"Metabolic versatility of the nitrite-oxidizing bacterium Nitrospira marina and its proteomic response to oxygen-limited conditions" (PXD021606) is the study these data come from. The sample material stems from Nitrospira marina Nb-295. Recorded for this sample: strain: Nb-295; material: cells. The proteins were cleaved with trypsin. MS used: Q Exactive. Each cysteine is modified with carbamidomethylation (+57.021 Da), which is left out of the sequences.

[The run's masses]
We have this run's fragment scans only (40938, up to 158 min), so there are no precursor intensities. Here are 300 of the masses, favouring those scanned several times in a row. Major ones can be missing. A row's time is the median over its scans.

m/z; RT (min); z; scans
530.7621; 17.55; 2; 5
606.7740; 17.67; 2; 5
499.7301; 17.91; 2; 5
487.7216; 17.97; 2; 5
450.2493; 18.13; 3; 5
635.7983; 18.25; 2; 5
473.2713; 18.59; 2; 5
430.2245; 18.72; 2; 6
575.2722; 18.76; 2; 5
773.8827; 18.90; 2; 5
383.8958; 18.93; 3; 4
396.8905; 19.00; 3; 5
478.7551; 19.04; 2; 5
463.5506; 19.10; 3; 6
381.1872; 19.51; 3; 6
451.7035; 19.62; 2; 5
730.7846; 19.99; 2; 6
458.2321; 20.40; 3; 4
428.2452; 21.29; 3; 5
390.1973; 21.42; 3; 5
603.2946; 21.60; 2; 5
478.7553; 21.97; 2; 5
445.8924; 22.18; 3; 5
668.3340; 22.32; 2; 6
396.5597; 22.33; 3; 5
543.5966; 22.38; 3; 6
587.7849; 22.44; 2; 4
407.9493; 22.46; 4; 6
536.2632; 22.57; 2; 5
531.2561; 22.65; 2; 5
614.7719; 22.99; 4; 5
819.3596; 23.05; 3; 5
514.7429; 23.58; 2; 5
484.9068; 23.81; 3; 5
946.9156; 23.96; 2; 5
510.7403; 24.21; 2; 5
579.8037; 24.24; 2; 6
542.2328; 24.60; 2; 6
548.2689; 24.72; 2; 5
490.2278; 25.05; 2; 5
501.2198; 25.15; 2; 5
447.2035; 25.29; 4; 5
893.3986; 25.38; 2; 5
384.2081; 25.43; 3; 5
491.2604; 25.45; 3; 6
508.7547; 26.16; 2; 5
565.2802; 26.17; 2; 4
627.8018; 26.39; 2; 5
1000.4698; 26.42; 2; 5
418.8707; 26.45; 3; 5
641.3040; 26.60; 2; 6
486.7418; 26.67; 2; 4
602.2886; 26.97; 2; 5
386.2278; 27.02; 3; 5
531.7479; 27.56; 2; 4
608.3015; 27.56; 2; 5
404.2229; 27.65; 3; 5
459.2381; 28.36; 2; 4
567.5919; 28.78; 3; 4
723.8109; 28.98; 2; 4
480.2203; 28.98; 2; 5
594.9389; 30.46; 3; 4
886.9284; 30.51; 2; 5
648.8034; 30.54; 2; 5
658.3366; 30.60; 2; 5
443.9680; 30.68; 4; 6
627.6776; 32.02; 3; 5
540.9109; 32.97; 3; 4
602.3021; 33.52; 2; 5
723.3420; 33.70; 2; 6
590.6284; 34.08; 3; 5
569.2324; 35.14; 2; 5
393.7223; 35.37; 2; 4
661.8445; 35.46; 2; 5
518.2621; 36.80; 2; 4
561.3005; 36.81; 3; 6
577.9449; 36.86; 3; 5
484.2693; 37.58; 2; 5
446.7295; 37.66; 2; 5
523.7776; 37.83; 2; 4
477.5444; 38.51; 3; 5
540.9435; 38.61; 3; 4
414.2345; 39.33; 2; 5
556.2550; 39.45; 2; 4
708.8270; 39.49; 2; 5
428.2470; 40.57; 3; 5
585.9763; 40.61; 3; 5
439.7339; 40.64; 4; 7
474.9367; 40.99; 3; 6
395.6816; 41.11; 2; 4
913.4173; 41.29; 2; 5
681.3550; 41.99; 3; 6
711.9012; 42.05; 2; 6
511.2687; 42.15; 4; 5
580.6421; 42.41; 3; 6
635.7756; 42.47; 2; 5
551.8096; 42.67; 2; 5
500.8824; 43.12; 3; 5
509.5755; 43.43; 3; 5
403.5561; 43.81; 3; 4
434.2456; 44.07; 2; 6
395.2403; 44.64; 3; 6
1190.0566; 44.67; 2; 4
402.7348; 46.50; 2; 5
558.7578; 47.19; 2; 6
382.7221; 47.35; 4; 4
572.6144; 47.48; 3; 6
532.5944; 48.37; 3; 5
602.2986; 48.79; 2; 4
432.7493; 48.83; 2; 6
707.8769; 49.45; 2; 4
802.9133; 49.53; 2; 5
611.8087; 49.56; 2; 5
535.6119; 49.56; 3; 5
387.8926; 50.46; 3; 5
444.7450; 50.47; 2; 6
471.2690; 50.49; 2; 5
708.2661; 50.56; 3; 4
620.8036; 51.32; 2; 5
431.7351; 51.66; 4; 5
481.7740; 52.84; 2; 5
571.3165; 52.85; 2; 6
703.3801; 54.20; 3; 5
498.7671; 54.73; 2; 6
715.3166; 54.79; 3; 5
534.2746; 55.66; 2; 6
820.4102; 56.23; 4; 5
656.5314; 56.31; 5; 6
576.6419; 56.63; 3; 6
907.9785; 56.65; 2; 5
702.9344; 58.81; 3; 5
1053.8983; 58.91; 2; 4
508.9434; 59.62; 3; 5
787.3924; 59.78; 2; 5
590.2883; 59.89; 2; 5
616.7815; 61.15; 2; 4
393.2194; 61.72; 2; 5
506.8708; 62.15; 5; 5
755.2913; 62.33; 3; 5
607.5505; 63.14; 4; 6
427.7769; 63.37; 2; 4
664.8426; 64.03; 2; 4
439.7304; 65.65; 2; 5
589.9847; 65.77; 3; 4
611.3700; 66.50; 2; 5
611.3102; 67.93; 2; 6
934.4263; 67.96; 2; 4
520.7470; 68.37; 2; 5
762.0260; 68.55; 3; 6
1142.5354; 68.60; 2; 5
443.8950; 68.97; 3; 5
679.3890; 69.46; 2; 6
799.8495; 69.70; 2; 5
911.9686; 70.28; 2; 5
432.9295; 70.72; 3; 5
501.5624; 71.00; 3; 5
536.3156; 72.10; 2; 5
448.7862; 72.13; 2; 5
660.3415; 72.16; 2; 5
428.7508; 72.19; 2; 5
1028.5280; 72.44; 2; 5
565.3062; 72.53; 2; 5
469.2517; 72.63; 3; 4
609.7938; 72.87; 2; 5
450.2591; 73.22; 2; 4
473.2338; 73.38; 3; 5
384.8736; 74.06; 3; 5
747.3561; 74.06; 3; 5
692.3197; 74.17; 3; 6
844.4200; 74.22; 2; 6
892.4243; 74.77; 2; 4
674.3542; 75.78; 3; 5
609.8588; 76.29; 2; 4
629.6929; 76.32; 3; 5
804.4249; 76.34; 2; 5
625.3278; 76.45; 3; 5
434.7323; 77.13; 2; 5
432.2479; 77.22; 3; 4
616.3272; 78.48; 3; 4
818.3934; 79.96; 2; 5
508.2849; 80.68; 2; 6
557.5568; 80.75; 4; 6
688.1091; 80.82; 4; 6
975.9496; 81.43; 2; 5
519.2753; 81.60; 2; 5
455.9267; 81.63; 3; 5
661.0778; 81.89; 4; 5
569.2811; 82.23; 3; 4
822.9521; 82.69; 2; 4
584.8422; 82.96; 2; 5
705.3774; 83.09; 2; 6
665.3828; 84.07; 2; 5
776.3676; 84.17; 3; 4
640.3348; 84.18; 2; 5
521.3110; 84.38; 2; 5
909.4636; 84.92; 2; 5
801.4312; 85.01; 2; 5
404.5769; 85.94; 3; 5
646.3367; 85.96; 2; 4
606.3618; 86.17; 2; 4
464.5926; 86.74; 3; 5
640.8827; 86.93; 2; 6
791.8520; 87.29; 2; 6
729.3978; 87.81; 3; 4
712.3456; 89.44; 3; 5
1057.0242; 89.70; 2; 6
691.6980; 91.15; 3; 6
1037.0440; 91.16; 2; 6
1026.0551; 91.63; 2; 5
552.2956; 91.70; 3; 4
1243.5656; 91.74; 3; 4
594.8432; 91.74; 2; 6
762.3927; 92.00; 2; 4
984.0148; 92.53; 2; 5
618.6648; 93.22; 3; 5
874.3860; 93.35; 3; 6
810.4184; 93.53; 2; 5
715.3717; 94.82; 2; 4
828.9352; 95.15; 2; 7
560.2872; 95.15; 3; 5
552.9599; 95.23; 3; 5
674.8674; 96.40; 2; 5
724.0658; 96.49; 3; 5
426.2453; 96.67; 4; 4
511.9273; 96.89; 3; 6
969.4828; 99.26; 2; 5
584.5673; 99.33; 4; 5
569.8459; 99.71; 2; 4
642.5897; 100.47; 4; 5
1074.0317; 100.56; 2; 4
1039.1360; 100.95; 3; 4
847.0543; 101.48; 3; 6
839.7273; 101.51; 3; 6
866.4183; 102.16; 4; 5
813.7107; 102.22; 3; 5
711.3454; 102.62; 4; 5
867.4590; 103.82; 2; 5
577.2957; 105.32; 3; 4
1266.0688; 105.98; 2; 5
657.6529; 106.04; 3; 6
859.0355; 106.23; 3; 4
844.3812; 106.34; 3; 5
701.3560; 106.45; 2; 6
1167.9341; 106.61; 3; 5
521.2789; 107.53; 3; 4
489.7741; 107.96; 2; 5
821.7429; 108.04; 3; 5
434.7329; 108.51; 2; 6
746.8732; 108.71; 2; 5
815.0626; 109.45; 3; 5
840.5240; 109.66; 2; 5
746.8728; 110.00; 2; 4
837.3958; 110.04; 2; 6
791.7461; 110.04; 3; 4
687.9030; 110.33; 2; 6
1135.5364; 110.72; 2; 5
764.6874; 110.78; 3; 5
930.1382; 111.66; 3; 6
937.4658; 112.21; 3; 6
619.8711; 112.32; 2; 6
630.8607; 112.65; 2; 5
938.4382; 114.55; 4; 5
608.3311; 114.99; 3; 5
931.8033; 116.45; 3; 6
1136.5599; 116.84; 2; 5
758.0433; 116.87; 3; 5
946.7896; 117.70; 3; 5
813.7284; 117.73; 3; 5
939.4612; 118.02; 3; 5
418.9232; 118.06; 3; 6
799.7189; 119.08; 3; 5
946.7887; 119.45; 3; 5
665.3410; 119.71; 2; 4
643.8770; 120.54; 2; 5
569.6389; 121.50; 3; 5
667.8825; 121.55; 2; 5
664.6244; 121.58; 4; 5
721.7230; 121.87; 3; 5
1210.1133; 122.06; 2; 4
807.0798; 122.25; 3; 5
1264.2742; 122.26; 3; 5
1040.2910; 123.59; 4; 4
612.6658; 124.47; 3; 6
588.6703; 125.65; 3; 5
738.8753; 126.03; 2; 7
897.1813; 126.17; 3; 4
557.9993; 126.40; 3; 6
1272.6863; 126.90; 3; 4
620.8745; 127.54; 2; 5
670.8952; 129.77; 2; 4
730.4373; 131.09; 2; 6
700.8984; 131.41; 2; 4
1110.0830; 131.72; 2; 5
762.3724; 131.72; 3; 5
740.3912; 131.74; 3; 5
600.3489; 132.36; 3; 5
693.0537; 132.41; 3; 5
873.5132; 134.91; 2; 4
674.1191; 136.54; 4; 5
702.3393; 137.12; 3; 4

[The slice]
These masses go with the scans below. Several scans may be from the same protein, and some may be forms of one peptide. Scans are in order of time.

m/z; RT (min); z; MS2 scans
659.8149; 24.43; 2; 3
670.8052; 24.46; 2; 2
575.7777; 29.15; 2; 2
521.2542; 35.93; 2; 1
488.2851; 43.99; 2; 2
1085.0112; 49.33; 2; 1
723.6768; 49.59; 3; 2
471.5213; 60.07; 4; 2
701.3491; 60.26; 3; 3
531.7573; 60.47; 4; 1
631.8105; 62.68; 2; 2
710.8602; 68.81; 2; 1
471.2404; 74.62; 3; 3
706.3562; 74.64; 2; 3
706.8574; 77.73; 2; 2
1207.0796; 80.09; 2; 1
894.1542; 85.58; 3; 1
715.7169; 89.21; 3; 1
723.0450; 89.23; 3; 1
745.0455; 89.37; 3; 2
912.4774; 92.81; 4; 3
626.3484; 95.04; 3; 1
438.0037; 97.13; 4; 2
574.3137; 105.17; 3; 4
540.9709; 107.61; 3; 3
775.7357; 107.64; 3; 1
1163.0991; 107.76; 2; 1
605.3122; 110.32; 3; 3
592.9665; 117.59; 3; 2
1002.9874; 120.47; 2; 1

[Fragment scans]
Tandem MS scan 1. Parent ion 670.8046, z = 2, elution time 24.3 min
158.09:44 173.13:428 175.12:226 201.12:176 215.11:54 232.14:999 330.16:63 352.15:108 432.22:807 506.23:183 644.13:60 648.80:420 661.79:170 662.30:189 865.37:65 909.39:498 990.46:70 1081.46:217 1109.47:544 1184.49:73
Assignments:
y1 +R 175.12
y2 +G 232.14
y4 +AE 432.22
b2 +TV 201.12
b3 +E(+21.98) 352.15
b8 909.39
b10 +AE 1109.47
y1-NH3 158.09
y2-NH3 215.11
a2 173.13
Interpretation: TVEVQNTDAEGR, carrying a sodium ion in place of a proton (+21.982 Da) at an undetermined site, about even, 40%

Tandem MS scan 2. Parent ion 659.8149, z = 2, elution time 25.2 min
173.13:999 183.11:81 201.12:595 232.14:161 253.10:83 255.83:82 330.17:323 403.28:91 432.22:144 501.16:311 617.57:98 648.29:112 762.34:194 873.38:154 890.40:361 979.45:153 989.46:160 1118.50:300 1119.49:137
Assignments:
y2 +GR 232.14
y4 +AE 432.22
y6 +TD 648.29
y7 +N 762.34
y8 +Q 890.40
y9 +V 989.46
y10 +E 1118.50
b2 +TV 201.12
b3 +E 330.17
y8-NH3 873.38
b2-H2O 183.11
a2 173.13
Interpretation: TVEVQNTDAEGR, almost certain, 99%

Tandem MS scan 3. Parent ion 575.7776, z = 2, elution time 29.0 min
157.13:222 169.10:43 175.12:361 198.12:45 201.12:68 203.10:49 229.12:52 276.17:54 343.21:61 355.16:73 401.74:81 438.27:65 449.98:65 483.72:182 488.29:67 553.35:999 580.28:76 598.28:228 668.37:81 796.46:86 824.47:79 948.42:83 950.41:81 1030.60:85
Assignments: nothing assigned
Interpretation: no reliable match

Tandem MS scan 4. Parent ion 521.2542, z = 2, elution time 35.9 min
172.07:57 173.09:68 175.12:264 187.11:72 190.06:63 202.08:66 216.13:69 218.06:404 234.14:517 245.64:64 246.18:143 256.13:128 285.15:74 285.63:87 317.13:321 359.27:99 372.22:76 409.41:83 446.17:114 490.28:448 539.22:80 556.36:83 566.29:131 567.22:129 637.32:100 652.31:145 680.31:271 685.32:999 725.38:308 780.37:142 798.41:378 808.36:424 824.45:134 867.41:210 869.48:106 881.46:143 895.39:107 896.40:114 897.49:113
Assignments:
y2 +SK 234.14
y6 725.38
y7 +V 824.45
y8 +G 881.46
b2 +CG 218.06
b3 +V 317.13
b5 +E(+21.98)V 567.22
b6 +I 680.31
b7 +Q 808.36
b8 +S 895.39
y2-H2O 216.13
a2 190.06
a5 539.22
a6 652.31
a7 780.37
b8 13C 896.40
Interpretation: CGVEVIQSK and a sodium ion in place of a proton (+21.982 Da), position not fixed by the fragments, highly likely, 90%

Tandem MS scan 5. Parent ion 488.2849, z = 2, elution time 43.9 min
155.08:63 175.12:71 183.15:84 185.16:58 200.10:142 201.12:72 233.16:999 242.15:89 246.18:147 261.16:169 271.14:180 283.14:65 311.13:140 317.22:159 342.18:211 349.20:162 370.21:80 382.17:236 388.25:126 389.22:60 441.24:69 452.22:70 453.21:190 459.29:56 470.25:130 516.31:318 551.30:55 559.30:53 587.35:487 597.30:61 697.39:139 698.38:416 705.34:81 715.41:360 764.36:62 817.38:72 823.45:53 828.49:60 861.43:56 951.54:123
Assignments:
y2 +VK 246.18
y3 +A 317.22
y4 +A 388.25
y5 +A 459.29
y6 +G 516.31
y7 +A 587.35
y8 +Q 715.41
y9 +L 828.49
b2 +FL 261.16
b3 +Q 389.22
y8-NH3 698.38
a2 233.16
internal QA 200.10
internal LQ 242.15
internal AGAA 271.14
internal LQAG 370.21
Interpretation: FLQAGAAAVK, almost certain, 99%

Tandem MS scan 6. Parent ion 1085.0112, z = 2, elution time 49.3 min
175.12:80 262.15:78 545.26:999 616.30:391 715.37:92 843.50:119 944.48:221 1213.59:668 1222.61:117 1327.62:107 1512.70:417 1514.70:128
Assignments:
y1 +R 175.12
y2 +S 262.15
y5 +PGE 545.26
y6 +A 616.30
y7 +V 715.37
y9 +QT 944.48
y15 1512.70
Interpretation: DSLGANVGNNPGEQTVAPGESR, highly likely, 90%

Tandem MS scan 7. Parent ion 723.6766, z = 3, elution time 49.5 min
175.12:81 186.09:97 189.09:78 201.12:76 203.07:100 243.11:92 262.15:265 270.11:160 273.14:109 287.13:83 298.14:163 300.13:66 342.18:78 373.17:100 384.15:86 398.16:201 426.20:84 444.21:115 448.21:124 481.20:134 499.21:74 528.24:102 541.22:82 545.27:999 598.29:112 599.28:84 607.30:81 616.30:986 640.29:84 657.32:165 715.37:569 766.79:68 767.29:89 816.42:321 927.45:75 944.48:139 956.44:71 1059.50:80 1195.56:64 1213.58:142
The same neutral mass as scan 6, at another charge and at about the same time. Shared peaks include that scan's y1, y2, y5, y6, y7 and y9.
Assignments:
y1 +R 175.12
y2 +S 262.15
y4 +GE 448.21
y5 +P 545.27
y5++ 273.14
y6 +A 616.30
y7 +V 715.37
y8 +T 816.42
y9 +Q 944.48
b2 +DS 203.07
b4 +LG 373.17
b5 +A 444.21
b7 +NV 657.32
y5-NH3 528.24
y6-H2O 598.29
y6-NH3 599.28
b3-H2O 298.14
b5-H2O 426.20
b6-NH3 541.22
b7-NH3 640.29
internal AN 186.09
internal SL 201.12
internal GAN 243.11
internal GANV 342.18
internal NPGE 398.16
Interpretation: DSLGANVGNNPGEQTVAPGESR, almost certain, 99%

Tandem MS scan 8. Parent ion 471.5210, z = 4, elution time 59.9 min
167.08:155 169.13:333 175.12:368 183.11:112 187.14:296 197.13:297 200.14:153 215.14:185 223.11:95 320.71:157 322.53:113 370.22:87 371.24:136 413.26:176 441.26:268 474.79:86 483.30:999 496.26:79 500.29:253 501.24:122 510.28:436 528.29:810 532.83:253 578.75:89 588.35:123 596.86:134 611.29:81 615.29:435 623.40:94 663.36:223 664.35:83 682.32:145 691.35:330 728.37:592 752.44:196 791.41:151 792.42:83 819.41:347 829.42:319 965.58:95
Assignments:
y1 +R 175.12
y8 965.58
y8++ 483.30
y8+++ 322.53
y9++ +V 532.83
y10++ +Q 596.86
b4 370.22
b5 +A 441.26
b6 +S 528.29
b7 +Y 691.35
b8 +Q 819.41
y6-NH3 752.44
y8-NH3++ 474.79
y10-NH3++ 588.35
b6-H2O 510.28
a5 413.26
a6 500.29
a7 663.36
internal VP-CO 169.13
internal VP 197.13
Interpretation: RVGGASYQVPVE(+14.02)IR(+14.02)PAR, less likely, 25%; RVGGASYQVPVEIR(+14.02)PAR(+14.02), less likely, 5%
Positional isomers that this scan does not fully resolve.

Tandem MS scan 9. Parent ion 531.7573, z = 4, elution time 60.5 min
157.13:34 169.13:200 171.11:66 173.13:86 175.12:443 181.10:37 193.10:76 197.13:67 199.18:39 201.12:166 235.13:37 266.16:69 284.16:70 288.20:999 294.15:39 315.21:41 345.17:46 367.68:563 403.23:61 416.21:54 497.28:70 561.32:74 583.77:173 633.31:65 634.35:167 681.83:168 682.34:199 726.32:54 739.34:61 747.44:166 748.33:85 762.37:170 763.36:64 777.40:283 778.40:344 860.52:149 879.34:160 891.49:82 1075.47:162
Assignments:
y1 +R 175.12
y2 +I 288.20
y3 +D 403.23
y10++ 583.77
y11++ +V 633.31
y12++ +P 681.83
b2 +HK 266.16
b6 762.37
y12++ 13C 682.34
Interpretation: HKEGYFPVAPTDTQQDIR with a sodium ion in place of a proton (+21.982 Da); the site is not settled, about even, 40%

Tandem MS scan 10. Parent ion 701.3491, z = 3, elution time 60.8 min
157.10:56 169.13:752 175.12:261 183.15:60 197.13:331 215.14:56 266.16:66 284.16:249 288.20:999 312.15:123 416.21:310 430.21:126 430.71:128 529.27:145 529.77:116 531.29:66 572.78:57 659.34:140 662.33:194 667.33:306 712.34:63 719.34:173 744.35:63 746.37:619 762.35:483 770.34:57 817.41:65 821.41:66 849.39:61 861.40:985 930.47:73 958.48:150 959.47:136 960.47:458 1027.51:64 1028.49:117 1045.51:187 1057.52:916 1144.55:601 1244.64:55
Assignments:
y1 +R 175.12
y2 +I 288.20
y4 +QD 531.29
y5 +Q 659.34
y10 1144.55
y10++ 572.78
b2 +HK 266.16
b6 762.35
b7++ +P 430.21
b8 +V 958.48
y12-NH3++ 662.33
b6-H2O 744.35
b7++ 13C 430.71
Interpretation: HKEGYFPVAPTDTQQDIR, highly likely, 90%

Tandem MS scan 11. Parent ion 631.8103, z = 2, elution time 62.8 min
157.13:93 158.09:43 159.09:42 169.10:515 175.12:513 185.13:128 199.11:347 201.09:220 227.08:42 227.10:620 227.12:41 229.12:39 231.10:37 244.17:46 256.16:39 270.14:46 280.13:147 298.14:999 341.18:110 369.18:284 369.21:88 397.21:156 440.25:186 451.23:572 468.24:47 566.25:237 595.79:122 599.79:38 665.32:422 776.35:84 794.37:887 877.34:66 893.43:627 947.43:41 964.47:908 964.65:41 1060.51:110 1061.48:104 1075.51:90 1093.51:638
Assignments:
y1 +R 175.12
y3 +FE 451.23
y4 +D 566.25
y5 +V 665.32
y6 +E 794.37
y9 +DAI 1093.51
y10++ +P 595.79
b2 +AP 169.10
b5 +DAI 468.24
y1-NH3 158.09
y6-H2O 776.35
y9-H2O 1075.51
a5 440.25
internal AI-CO 157.13
internal AI 185.13
internal EV 229.12
internal PDAI 397.21
Interpretation: APDAIEVDFER isolated at M+1, almost certain, 99%

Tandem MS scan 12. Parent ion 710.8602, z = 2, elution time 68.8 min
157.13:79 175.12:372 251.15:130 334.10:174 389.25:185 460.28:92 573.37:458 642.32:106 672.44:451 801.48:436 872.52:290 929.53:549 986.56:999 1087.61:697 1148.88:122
Assignments:
y1 +R 175.12
y3 +TI 389.25
y4 +A 460.28
y5 +L 573.37
y6 +V 672.44
y7 +E 801.48
y8 +A 872.52
y9 +G 929.53
y10 +G 986.56
y11 +T 1087.61
b3 +ADM(+15.99) 334.10
Interpretation: ADM(+15.99)TGGAEVLATIR, almost certain, 99%

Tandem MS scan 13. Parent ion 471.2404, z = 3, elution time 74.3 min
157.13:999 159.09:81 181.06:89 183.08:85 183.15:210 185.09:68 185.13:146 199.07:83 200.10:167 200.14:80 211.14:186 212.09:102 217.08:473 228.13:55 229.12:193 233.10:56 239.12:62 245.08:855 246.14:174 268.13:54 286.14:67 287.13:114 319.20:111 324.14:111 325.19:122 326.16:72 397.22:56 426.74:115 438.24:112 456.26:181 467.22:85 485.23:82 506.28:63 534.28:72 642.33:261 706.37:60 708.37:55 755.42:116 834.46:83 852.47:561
Assignments:
y3 +TAK 319.20
y4 +H 456.26
y5 +W 642.33
y6 +L 755.42
y7 +P 852.47
y7++ 426.74
b2 +AI 185.13
y2-H2O 200.14
y4-H2O 438.24
y7-H2O 834.46
a2 157.13
internal PL-CO 183.15
internal PL 211.14
internal DE-CO 217.08
internal ID 229.12
internal DE 245.08
internal WH 324.14
internal PLW 397.22
internal PLWH 534.28
internal PLWHTA 706.37
immonium W 159.09
Interpretation: AIDEMPLWHTAK, almost certain, 99%

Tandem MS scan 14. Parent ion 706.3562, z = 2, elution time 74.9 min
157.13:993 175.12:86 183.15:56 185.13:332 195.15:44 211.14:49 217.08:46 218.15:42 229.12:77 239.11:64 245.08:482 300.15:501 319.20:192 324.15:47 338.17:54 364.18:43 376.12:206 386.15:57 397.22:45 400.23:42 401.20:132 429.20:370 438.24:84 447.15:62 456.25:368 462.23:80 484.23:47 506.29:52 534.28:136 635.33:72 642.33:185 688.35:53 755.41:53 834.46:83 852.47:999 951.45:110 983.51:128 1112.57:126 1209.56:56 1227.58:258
The same neutral mass as scan 13, in a different charge state. Recurring here: that scan's b2, y3, y4, y5, y6 and y7.
Assignments:
y2 +AK 218.15
y3 +T 319.20
y4 +H 456.25
y5 +W 642.33
y6 +L 755.41
y7 +P 852.47
y8 +M 983.51
y9 +E 1112.57
y10 +D 1227.58
b2 +AI 185.13
b3 +D 300.15
b4 +E 429.20
y4-H2O 438.24
y7-H2O 834.46
y10-H2O 1209.56
a2 157.13
a4 401.20
internal PL-CO 183.15
internal PL 211.14
internal DE-CO 217.08
internal ID 229.12
internal HT 239.11
internal DE 245.08
internal WH 324.15
internal DEM 376.12
internal PLW 397.22
internal PLWH 534.28
internal PLWHT 635.33
Interpretation: AIDEMPLWHTAK, almost certain, 99%

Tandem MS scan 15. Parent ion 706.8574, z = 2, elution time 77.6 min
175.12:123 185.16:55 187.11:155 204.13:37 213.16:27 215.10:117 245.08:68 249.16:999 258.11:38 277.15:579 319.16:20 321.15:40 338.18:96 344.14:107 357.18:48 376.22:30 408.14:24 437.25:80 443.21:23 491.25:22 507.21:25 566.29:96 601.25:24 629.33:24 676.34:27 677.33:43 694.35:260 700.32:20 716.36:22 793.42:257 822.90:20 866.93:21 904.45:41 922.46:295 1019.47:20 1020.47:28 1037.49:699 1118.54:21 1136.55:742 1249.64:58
Assignments: nothing assigned
Interpretation: no confident match

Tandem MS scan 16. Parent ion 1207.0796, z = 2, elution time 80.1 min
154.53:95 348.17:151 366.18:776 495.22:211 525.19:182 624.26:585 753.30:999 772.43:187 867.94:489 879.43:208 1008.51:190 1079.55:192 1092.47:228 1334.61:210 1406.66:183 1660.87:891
Assignments: nothing assigned
Interpretation: not identified

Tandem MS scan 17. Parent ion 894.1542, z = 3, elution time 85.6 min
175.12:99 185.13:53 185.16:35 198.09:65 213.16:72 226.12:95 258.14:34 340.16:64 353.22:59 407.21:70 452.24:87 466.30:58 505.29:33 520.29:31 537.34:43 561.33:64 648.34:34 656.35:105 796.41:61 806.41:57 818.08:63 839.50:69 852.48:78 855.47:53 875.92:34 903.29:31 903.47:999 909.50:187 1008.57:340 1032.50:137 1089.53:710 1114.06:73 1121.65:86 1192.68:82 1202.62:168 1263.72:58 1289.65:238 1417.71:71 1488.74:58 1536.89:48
Assignments:
y1 +R 175.12
y3 +TM 407.21
y4 +L 520.29
y5 +Q 648.34
y7 +GT 806.41
y8 +P 903.47
y8++ 452.24
y9 +E 1032.50
y10 +G 1089.53
y11 +I 1202.62
y12 +S 1289.65
y13 +Q 1417.71
y14 +A 1488.74
b2 +LV 213.16
b6 656.35
b8 +PV 852.48
b9 +G 909.50
b10 +V 1008.57
b11 +I 1121.65
b11++ 561.33
b12 +A 1192.68
b13 +A 1263.72
a2 185.16
internal IA 185.13
internal EK 258.14
internal PVGV 353.22
internal PVGVI 466.30
Interpretation: LVEKGEPVGVIAAQSIGEPGTQLTMR, almost certain, 99%

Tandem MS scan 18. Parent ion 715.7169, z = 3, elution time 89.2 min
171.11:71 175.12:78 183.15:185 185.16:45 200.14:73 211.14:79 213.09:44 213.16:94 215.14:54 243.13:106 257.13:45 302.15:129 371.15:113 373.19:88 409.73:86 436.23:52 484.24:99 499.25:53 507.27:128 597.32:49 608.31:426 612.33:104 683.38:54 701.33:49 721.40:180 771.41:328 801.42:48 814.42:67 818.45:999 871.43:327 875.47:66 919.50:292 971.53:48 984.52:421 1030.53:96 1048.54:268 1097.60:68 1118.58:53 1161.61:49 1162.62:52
Assignments:
y1 +R 175.12
y3 +NF 436.23
y4 +A 507.27
y5 +T 608.31
y6 +I 721.40
y7 +P 818.45
y7++ 409.73
y8 +T 919.50
y9 +E 1048.54
y10 +I 1161.61
b2 +GL 171.11
b3 +M 302.15
b4 +A 373.19
b9 871.43
b10 +I 984.52
b11 +I 1097.60
y7-NH3 801.42
y9-H2O 1030.53
y15-NH3++ 814.42
internal PI-CO 183.15
internal AK 200.14
internal PI 211.14
internal IT 215.14
internal EI 243.13
internal PSGE 371.15
internal PSGEI 484.24
internal PSGEII 597.32
y10 13C 1162.62
Interpretation: GLMAKPSGEIIETPITANFR, almost certain, 99%

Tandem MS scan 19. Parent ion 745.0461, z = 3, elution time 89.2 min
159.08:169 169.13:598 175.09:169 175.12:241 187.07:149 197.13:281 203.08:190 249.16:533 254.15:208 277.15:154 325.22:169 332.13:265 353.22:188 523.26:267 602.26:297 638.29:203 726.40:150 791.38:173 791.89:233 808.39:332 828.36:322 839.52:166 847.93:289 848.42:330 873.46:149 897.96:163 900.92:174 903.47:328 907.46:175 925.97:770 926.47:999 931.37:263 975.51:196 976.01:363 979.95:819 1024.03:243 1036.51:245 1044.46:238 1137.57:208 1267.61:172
Assignments:
y1 +R 175.12
y8 903.47
y15++ 791.38
y16++ +I 847.93
y18++ +GV 925.97
y19++ +V 975.51
y20++ +P 1024.03
b2 +GE 187.07
a2 159.08
internal PVG 254.15
internal PVGV 353.22
y16++ 13C 848.42
y18++ 13C 926.47
y19++ 13C 976.01
Interpretation: GEPVGVIAAQSIGEPGTQLTMR + a sodium ion in place of a proton (+21.982 Da) (site open), about even, 40%

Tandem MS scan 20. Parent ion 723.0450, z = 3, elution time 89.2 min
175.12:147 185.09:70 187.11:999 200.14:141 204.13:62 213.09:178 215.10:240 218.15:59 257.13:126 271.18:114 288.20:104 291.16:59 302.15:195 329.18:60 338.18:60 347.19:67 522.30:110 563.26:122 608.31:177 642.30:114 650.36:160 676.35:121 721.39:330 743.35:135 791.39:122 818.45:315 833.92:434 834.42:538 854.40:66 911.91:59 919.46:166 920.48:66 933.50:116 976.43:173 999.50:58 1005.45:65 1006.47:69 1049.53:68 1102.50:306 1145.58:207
Assignments:
y1 +R 175.12
y5 608.31
y6 +I 721.39
y7 +P 818.45
y15++ 833.92
b3 +GLM 302.15
y15++ 13C 834.42
Interpretation: GLMAKPSGEIIETPITANFR + a sodium ion in place of a proton (+21.982 Da) (site open), about even, 40%

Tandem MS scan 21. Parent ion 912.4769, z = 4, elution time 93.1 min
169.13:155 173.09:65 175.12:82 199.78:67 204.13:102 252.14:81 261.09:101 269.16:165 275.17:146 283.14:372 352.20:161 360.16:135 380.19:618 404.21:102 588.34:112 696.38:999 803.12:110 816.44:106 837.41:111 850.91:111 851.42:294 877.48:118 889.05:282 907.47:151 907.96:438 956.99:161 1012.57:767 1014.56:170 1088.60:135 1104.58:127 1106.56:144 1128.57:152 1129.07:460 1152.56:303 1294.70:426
Assignments: nothing assigned
Interpretation: unassigned

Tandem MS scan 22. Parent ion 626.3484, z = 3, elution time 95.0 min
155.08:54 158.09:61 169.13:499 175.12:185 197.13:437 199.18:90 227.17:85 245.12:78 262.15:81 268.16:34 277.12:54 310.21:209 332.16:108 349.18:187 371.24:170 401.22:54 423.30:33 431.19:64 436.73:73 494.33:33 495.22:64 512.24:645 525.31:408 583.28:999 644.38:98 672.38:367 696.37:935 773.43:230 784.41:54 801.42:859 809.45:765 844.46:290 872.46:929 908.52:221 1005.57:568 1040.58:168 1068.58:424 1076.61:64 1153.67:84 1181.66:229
Assignments:
y1 +R 175.12
y2 +S 262.15
y3 +S 349.18
y4 +Y 512.24
y5 +A 583.28
y6 +L 696.37
y7 +L 809.45
y8 +V 908.52
y9 +P 1005.57
y10 +A 1076.61
b3 +RLT 371.24
b5 +PG 525.31
b6 +F 672.38
b7 +E 801.42
b7++ 401.22
b8 +A 872.46
b8++ 436.73
b10 +PV 1068.58
b11 +L 1181.66
y1-NH3 158.09
y2-NH3 245.12
y3-NH3 332.16
y4-NH3 495.22
a7 773.43
a8 844.46
a10 1040.58
a11 1153.67
internal PG 155.08
internal PV-CO 169.13
internal PV 197.13
internal LL-CO 199.18
internal LL 227.17
internal APV 268.16
internal FE 277.12
internal PVL 310.21
internal PVLL 423.30
internal PGFE 431.19
internal PVLLA 494.33
Interpretation: RLTPGFEAPVLLAYSSR, almost certain, 99%

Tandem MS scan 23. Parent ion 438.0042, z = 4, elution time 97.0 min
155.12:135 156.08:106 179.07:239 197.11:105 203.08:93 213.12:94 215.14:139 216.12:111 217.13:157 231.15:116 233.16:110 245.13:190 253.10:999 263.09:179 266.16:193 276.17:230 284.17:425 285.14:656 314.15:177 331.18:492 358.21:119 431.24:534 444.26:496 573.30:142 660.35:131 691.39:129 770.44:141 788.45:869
Assignments:
y2 +HK 284.17
y3 +F 431.24
y3++ 216.12
y5 +FI 691.39
y6 +P 788.45
b3 +KMA 331.18
b4 +L 444.26
b5 +E 573.30
y2-H2O 266.16
b3-NH3 314.15
internal MA 203.08
internal PF-CO 217.13
internal PF 245.13
internal FK 276.17
internal FH 285.14
internal PFI 358.21
Interpretation: KMALELFKPFIFHK, almost certain, 99%

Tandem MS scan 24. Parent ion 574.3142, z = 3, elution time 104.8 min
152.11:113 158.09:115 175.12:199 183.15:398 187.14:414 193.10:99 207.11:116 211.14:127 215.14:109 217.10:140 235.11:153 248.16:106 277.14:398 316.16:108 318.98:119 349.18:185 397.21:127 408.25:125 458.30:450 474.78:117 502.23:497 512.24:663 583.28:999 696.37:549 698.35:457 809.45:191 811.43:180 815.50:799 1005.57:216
Compared with scan 22, the neutral mass is about 156.10 Da lighter. Shared peaks include that scan's y1, y3, y4, y5, y6, y7 and y9. Moved by the same mass: scan 22's b3 to 215.14 (b2 here).
Assignments:
y1 +R 175.12
y3 +SS 349.18
y4 +Y 512.24
y5 +A 583.28
y6 +L 696.37
y7 +L 809.45
y9 +PV 1005.57
b2 +LT 215.14
y1-NH3 158.09
b7-H2O 698.35
a2 187.14
internal AY-CO 207.11
internal AY 235.11
internal PGFEA 502.23
Interpretation: LTPGFEAPVLLAYSSR, almost certain, 99%

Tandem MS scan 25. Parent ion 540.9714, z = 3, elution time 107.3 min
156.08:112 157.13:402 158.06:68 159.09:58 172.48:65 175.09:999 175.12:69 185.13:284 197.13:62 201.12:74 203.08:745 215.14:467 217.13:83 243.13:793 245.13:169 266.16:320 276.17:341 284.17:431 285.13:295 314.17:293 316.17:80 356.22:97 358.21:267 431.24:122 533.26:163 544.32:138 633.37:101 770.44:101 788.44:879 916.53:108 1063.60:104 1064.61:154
Relative to scan 23, this peptide measures about 128.10 Da lighter. Recurring here: that scan's y2, y3 and y6. Shifted by that mass: that scan's b3 to 203.08 (b2 here), b4 to 316.17 (b3 here).
Assignments:
y2 +HK 284.17
y3 +F 431.24
y4 +I 544.32
y6 +PF 788.44
y7 +K 916.53
y8 +F 1063.60
b2 +MA 203.08
b3 +L 316.17
y2-H2O 266.16
a2 175.09
internal AL-CO 157.13
internal AL 185.13
internal LE-CO 215.14
internal PF-CO 217.13
internal LE 243.13
internal PF 245.13
internal FK 276.17
internal FH 285.13
internal ALE 314.17
internal LEL 356.22
internal PFI 358.21
Interpretation: MALELFKPFIFHK, almost certain, 99%

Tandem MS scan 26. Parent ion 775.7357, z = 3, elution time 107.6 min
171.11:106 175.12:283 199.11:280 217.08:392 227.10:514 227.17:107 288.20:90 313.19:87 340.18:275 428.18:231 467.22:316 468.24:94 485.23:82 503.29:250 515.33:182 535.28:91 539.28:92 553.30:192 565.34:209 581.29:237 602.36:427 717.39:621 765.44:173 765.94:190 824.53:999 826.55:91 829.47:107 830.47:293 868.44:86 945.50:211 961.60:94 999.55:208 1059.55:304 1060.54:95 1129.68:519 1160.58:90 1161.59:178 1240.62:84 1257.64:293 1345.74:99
Assignments:
y1 +R 175.12
y2 +L 288.20
y4 +NT 503.29
y5 +V 602.36
y6 +D 717.39
y7 +L 830.47
y8 +D 945.50
y9 +N 1059.55
y10 +T 1160.58
y11 +P 1257.64
b5 485.23
y11-NH3 1240.62
b5-H2O 467.22
b6-NH3 581.29
internal PTND 428.18
Interpretation: EGANLIILDEPTNDLDVNTLR, almost certain, 99%

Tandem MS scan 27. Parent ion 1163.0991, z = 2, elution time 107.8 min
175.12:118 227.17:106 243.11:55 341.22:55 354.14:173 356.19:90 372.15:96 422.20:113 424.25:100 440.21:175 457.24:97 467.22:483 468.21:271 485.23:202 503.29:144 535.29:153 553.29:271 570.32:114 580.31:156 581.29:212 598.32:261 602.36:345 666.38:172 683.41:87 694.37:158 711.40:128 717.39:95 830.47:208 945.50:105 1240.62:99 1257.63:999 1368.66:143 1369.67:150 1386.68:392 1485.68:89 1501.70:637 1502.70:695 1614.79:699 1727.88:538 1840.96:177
The same neutral mass as scan 26, in a different charge state and at about the same time. Shared peaks include that scan's b5, y1, y4, y5, y6, y7, y8 and y11.
Assignments:
y1 +R 175.12
y4 +NTL 503.29
y5 +V 602.36
y6 +D 717.39
y7 +L 830.47
y8 +D 945.50
y11 +PTN 1257.63
y12 +E 1386.68
y13 +D 1501.70
y14 +L 1614.79
y15 +I 1727.88
y16 +I 1840.96
b4 372.15
b5 +L 485.23
b6 +I 598.32
b7 +I 711.40
y11-NH3 1240.62
y12-H2O 1368.66
b4-H2O 354.14
b5-H2O 467.22
b5-NH3 468.21
b6-H2O 580.31
b6-NH3 581.29
b7-NH3 694.37
a5 457.24
a6 570.32
a7 683.41
internal LI 227.17
internal GAN 243.11
internal NLI 341.22
internal GANL 356.19
y12-H2O 13C 1369.67
y13 13C 1502.70
Interpretation: EGANLIILDEPTNDLDVNTLR, almost certain, 99%

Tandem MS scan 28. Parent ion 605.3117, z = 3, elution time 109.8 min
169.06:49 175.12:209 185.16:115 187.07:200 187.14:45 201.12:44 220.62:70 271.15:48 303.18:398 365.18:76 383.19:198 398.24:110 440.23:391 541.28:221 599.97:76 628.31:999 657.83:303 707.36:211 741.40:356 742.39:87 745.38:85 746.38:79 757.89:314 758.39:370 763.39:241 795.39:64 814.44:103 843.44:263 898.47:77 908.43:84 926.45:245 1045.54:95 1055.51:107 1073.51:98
Assignments: nothing assigned
Interpretation: unidentified

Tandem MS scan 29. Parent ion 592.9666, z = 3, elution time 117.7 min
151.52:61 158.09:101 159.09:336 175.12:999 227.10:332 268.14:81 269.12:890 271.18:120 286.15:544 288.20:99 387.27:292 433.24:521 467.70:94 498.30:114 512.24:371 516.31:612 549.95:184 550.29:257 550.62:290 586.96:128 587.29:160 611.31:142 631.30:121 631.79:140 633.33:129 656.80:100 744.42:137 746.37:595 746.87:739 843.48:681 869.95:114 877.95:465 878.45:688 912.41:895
Assignments:
y1 +R 175.12
y2 +I 288.20
y3 +V 387.27
y4 +E 516.31
y6 +LD 744.42
y7 +V 843.48
y10++ +VWD(+21.98) 633.33
y12++ +PE 746.37
y13+++ +R 549.95
b2 +ER 286.15
b4 +PE 512.24
b5 +V 611.31
b7++ +WD(+21.98) 467.70
b10++ +VLD 631.30
y1-NH3 158.09
y2-NH3 271.18
y4-H2O 498.30
b2-H2O 268.14
b2-NH3 269.12
parent-H2O+++ 586.96
parent-NH3+++ 587.29
internal PE 227.10
immonium W 159.09
y13+++ 13C 550.29
y13+++ 13C2 550.62
y12++ 13C 746.87
Interpretation: ERPEVWDVLDEVIR plus a sodium ion in place of a proton (+21.982 Da), site not determined, highly likely, 90%

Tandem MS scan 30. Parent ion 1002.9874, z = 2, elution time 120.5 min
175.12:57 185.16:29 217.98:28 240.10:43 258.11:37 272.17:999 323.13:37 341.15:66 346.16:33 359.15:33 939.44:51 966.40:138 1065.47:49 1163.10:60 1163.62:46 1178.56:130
Assignments:
y1 +R 175.12
y2 +P 272.17
y8 966.40
y9 +V 1065.47
y10 +L 1178.56
b2 +EQ 258.11
b3 +T 359.15
b2-H2O 240.10
b3-H2O 341.15
Interpretation: EQTLNQLLVEMDGFDPR, highly likely, 90%

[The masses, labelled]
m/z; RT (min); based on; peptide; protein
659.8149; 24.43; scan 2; TVEVQNTDAEGR; pepA
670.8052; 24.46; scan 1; TVEVQNTDAEGR, carrying a sodium ion in place of a proton (+21.982 Da) at an undetermined site (only a guess); pepA, if the peptide is right
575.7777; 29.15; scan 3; unlabelled; -
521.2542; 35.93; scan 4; CGVEVIQSK with a sodium ion in place of a proton (+21.982 Da); the site is not settled; rpoC
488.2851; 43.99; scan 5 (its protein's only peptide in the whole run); FLQAGAAAVK; panB (rests on one peptide)
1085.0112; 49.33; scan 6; DSLGANVGNNPGEQTVAPGESR; a variant or close relative of Plastocyanin-like domain-containing protein (A0A0K2GIY6)
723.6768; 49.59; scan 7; DSLGANVGNNPGEQTVAPGESR; a variant or close relative of Plastocyanin-like domain-containing protein (A0A0K2GIY6)
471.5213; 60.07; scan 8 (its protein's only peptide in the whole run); RVGGASYQVPVE(+14.02)IR(+14.02)PAR (only a guess); rpsG, if the peptide is right (rests on one peptide)
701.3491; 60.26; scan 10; HKEGYFPVAPTDTQQDIR; glnA
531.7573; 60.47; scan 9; HKEGYFPVAPTDTQQDIR with a sodium ion in place of a proton (+21.982 Da) (unlocalised) (only a guess); glnA, if the peptide is right
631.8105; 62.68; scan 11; APDAIEVDFER isolated at M+1; Plastocyanin-like domain-containing protein (A0A0K2GIY6)
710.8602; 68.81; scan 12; ADM(+15.99)TGGAEVLATIR; pepA
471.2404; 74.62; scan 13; AIDEMPLWHTAK; a variant or close relative of Plastocyanin-like domain-containing protein (A0A0K2GIY6)
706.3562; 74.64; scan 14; AIDEMPLWHTAK; a variant or close relative of Plastocyanin-like domain-containing protein (A0A0K2GIY6)
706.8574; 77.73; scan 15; unlabelled; -
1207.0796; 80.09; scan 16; unlabelled; -
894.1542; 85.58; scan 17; LVEKGEPVGVIAAQSIGEPGTQLTMR; rpoC
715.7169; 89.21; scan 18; GLMAKPSGEIIETPITANFR; rpoC
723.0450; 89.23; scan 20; GLMAKPSGEIIETPITANFR with a sodium ion in place of a proton (+21.982 Da) (unlocalised) (only a guess); rpoC, if the peptide is right
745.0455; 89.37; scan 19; GEPVGVIAAQSIGEPGTQLTMR + a sodium ion in place of a proton (+21.982 Da) (site open) (only a guess); rpoC, if the peptide is right
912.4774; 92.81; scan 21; unlabelled; -
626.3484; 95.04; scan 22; RLTPGFEAPVLLAYSSR; glnA
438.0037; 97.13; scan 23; KMALELFKPFIFHK; rpoC
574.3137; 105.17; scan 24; LTPGFEAPVLLAYSSR; glnA
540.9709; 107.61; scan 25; MALELFKPFIFHK; rpoC
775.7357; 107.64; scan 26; EGANLIILDEPTNDLDVNTLR; ettA
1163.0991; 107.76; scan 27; EGANLIILDEPTNDLDVNTLR; ettA
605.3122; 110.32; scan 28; unlabelled; -
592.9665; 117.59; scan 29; ERPEVWDVLDEVIR and a sodium ion in place of a proton (+21.982 Da), position not fixed by the fragments; rpoC
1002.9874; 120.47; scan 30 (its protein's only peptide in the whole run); EQTLNQLLVEMDGFDPR; ftsH (rests on one peptide)

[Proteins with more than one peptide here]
- Scans 2 and 12: 2 peptides of Probable cytosol aminopeptidase (pepA, A0A0K2G6Y2, Nitrospira moscoviensis). These scans cover residues 292-305 and 345-356 of its 502 residues. Scan 1 may belong here too.
- Scans 4, 17, 18, 23, 25 and 29: 6 peptides of DNA-directed RNA polymerase subunit beta' (rpoC, D8PCU5, Nitrospira defluvii). These scans cover residues 88-96, 372-385, 405-418, 727-746 and 890-915 of its 1396 residues. Scans 19 and 20 may belong here too.
- Scans 6, 7, 11, 13 and 14: 3 peptides of Plastocyanin-like domain-containing protein (NITMOv2_4529, A0A0K2GIY6, Nitrospira moscoviensis) or of its close relatives.
- Scans 10, 22 and 24: 3 peptides of Glutamine synthetase (glnA, A0ABM8R7N7, Nitrospira defluvii). These scans cover residues 174-191 and 320-336 of its 469 residues. Scan 9 may belong here too.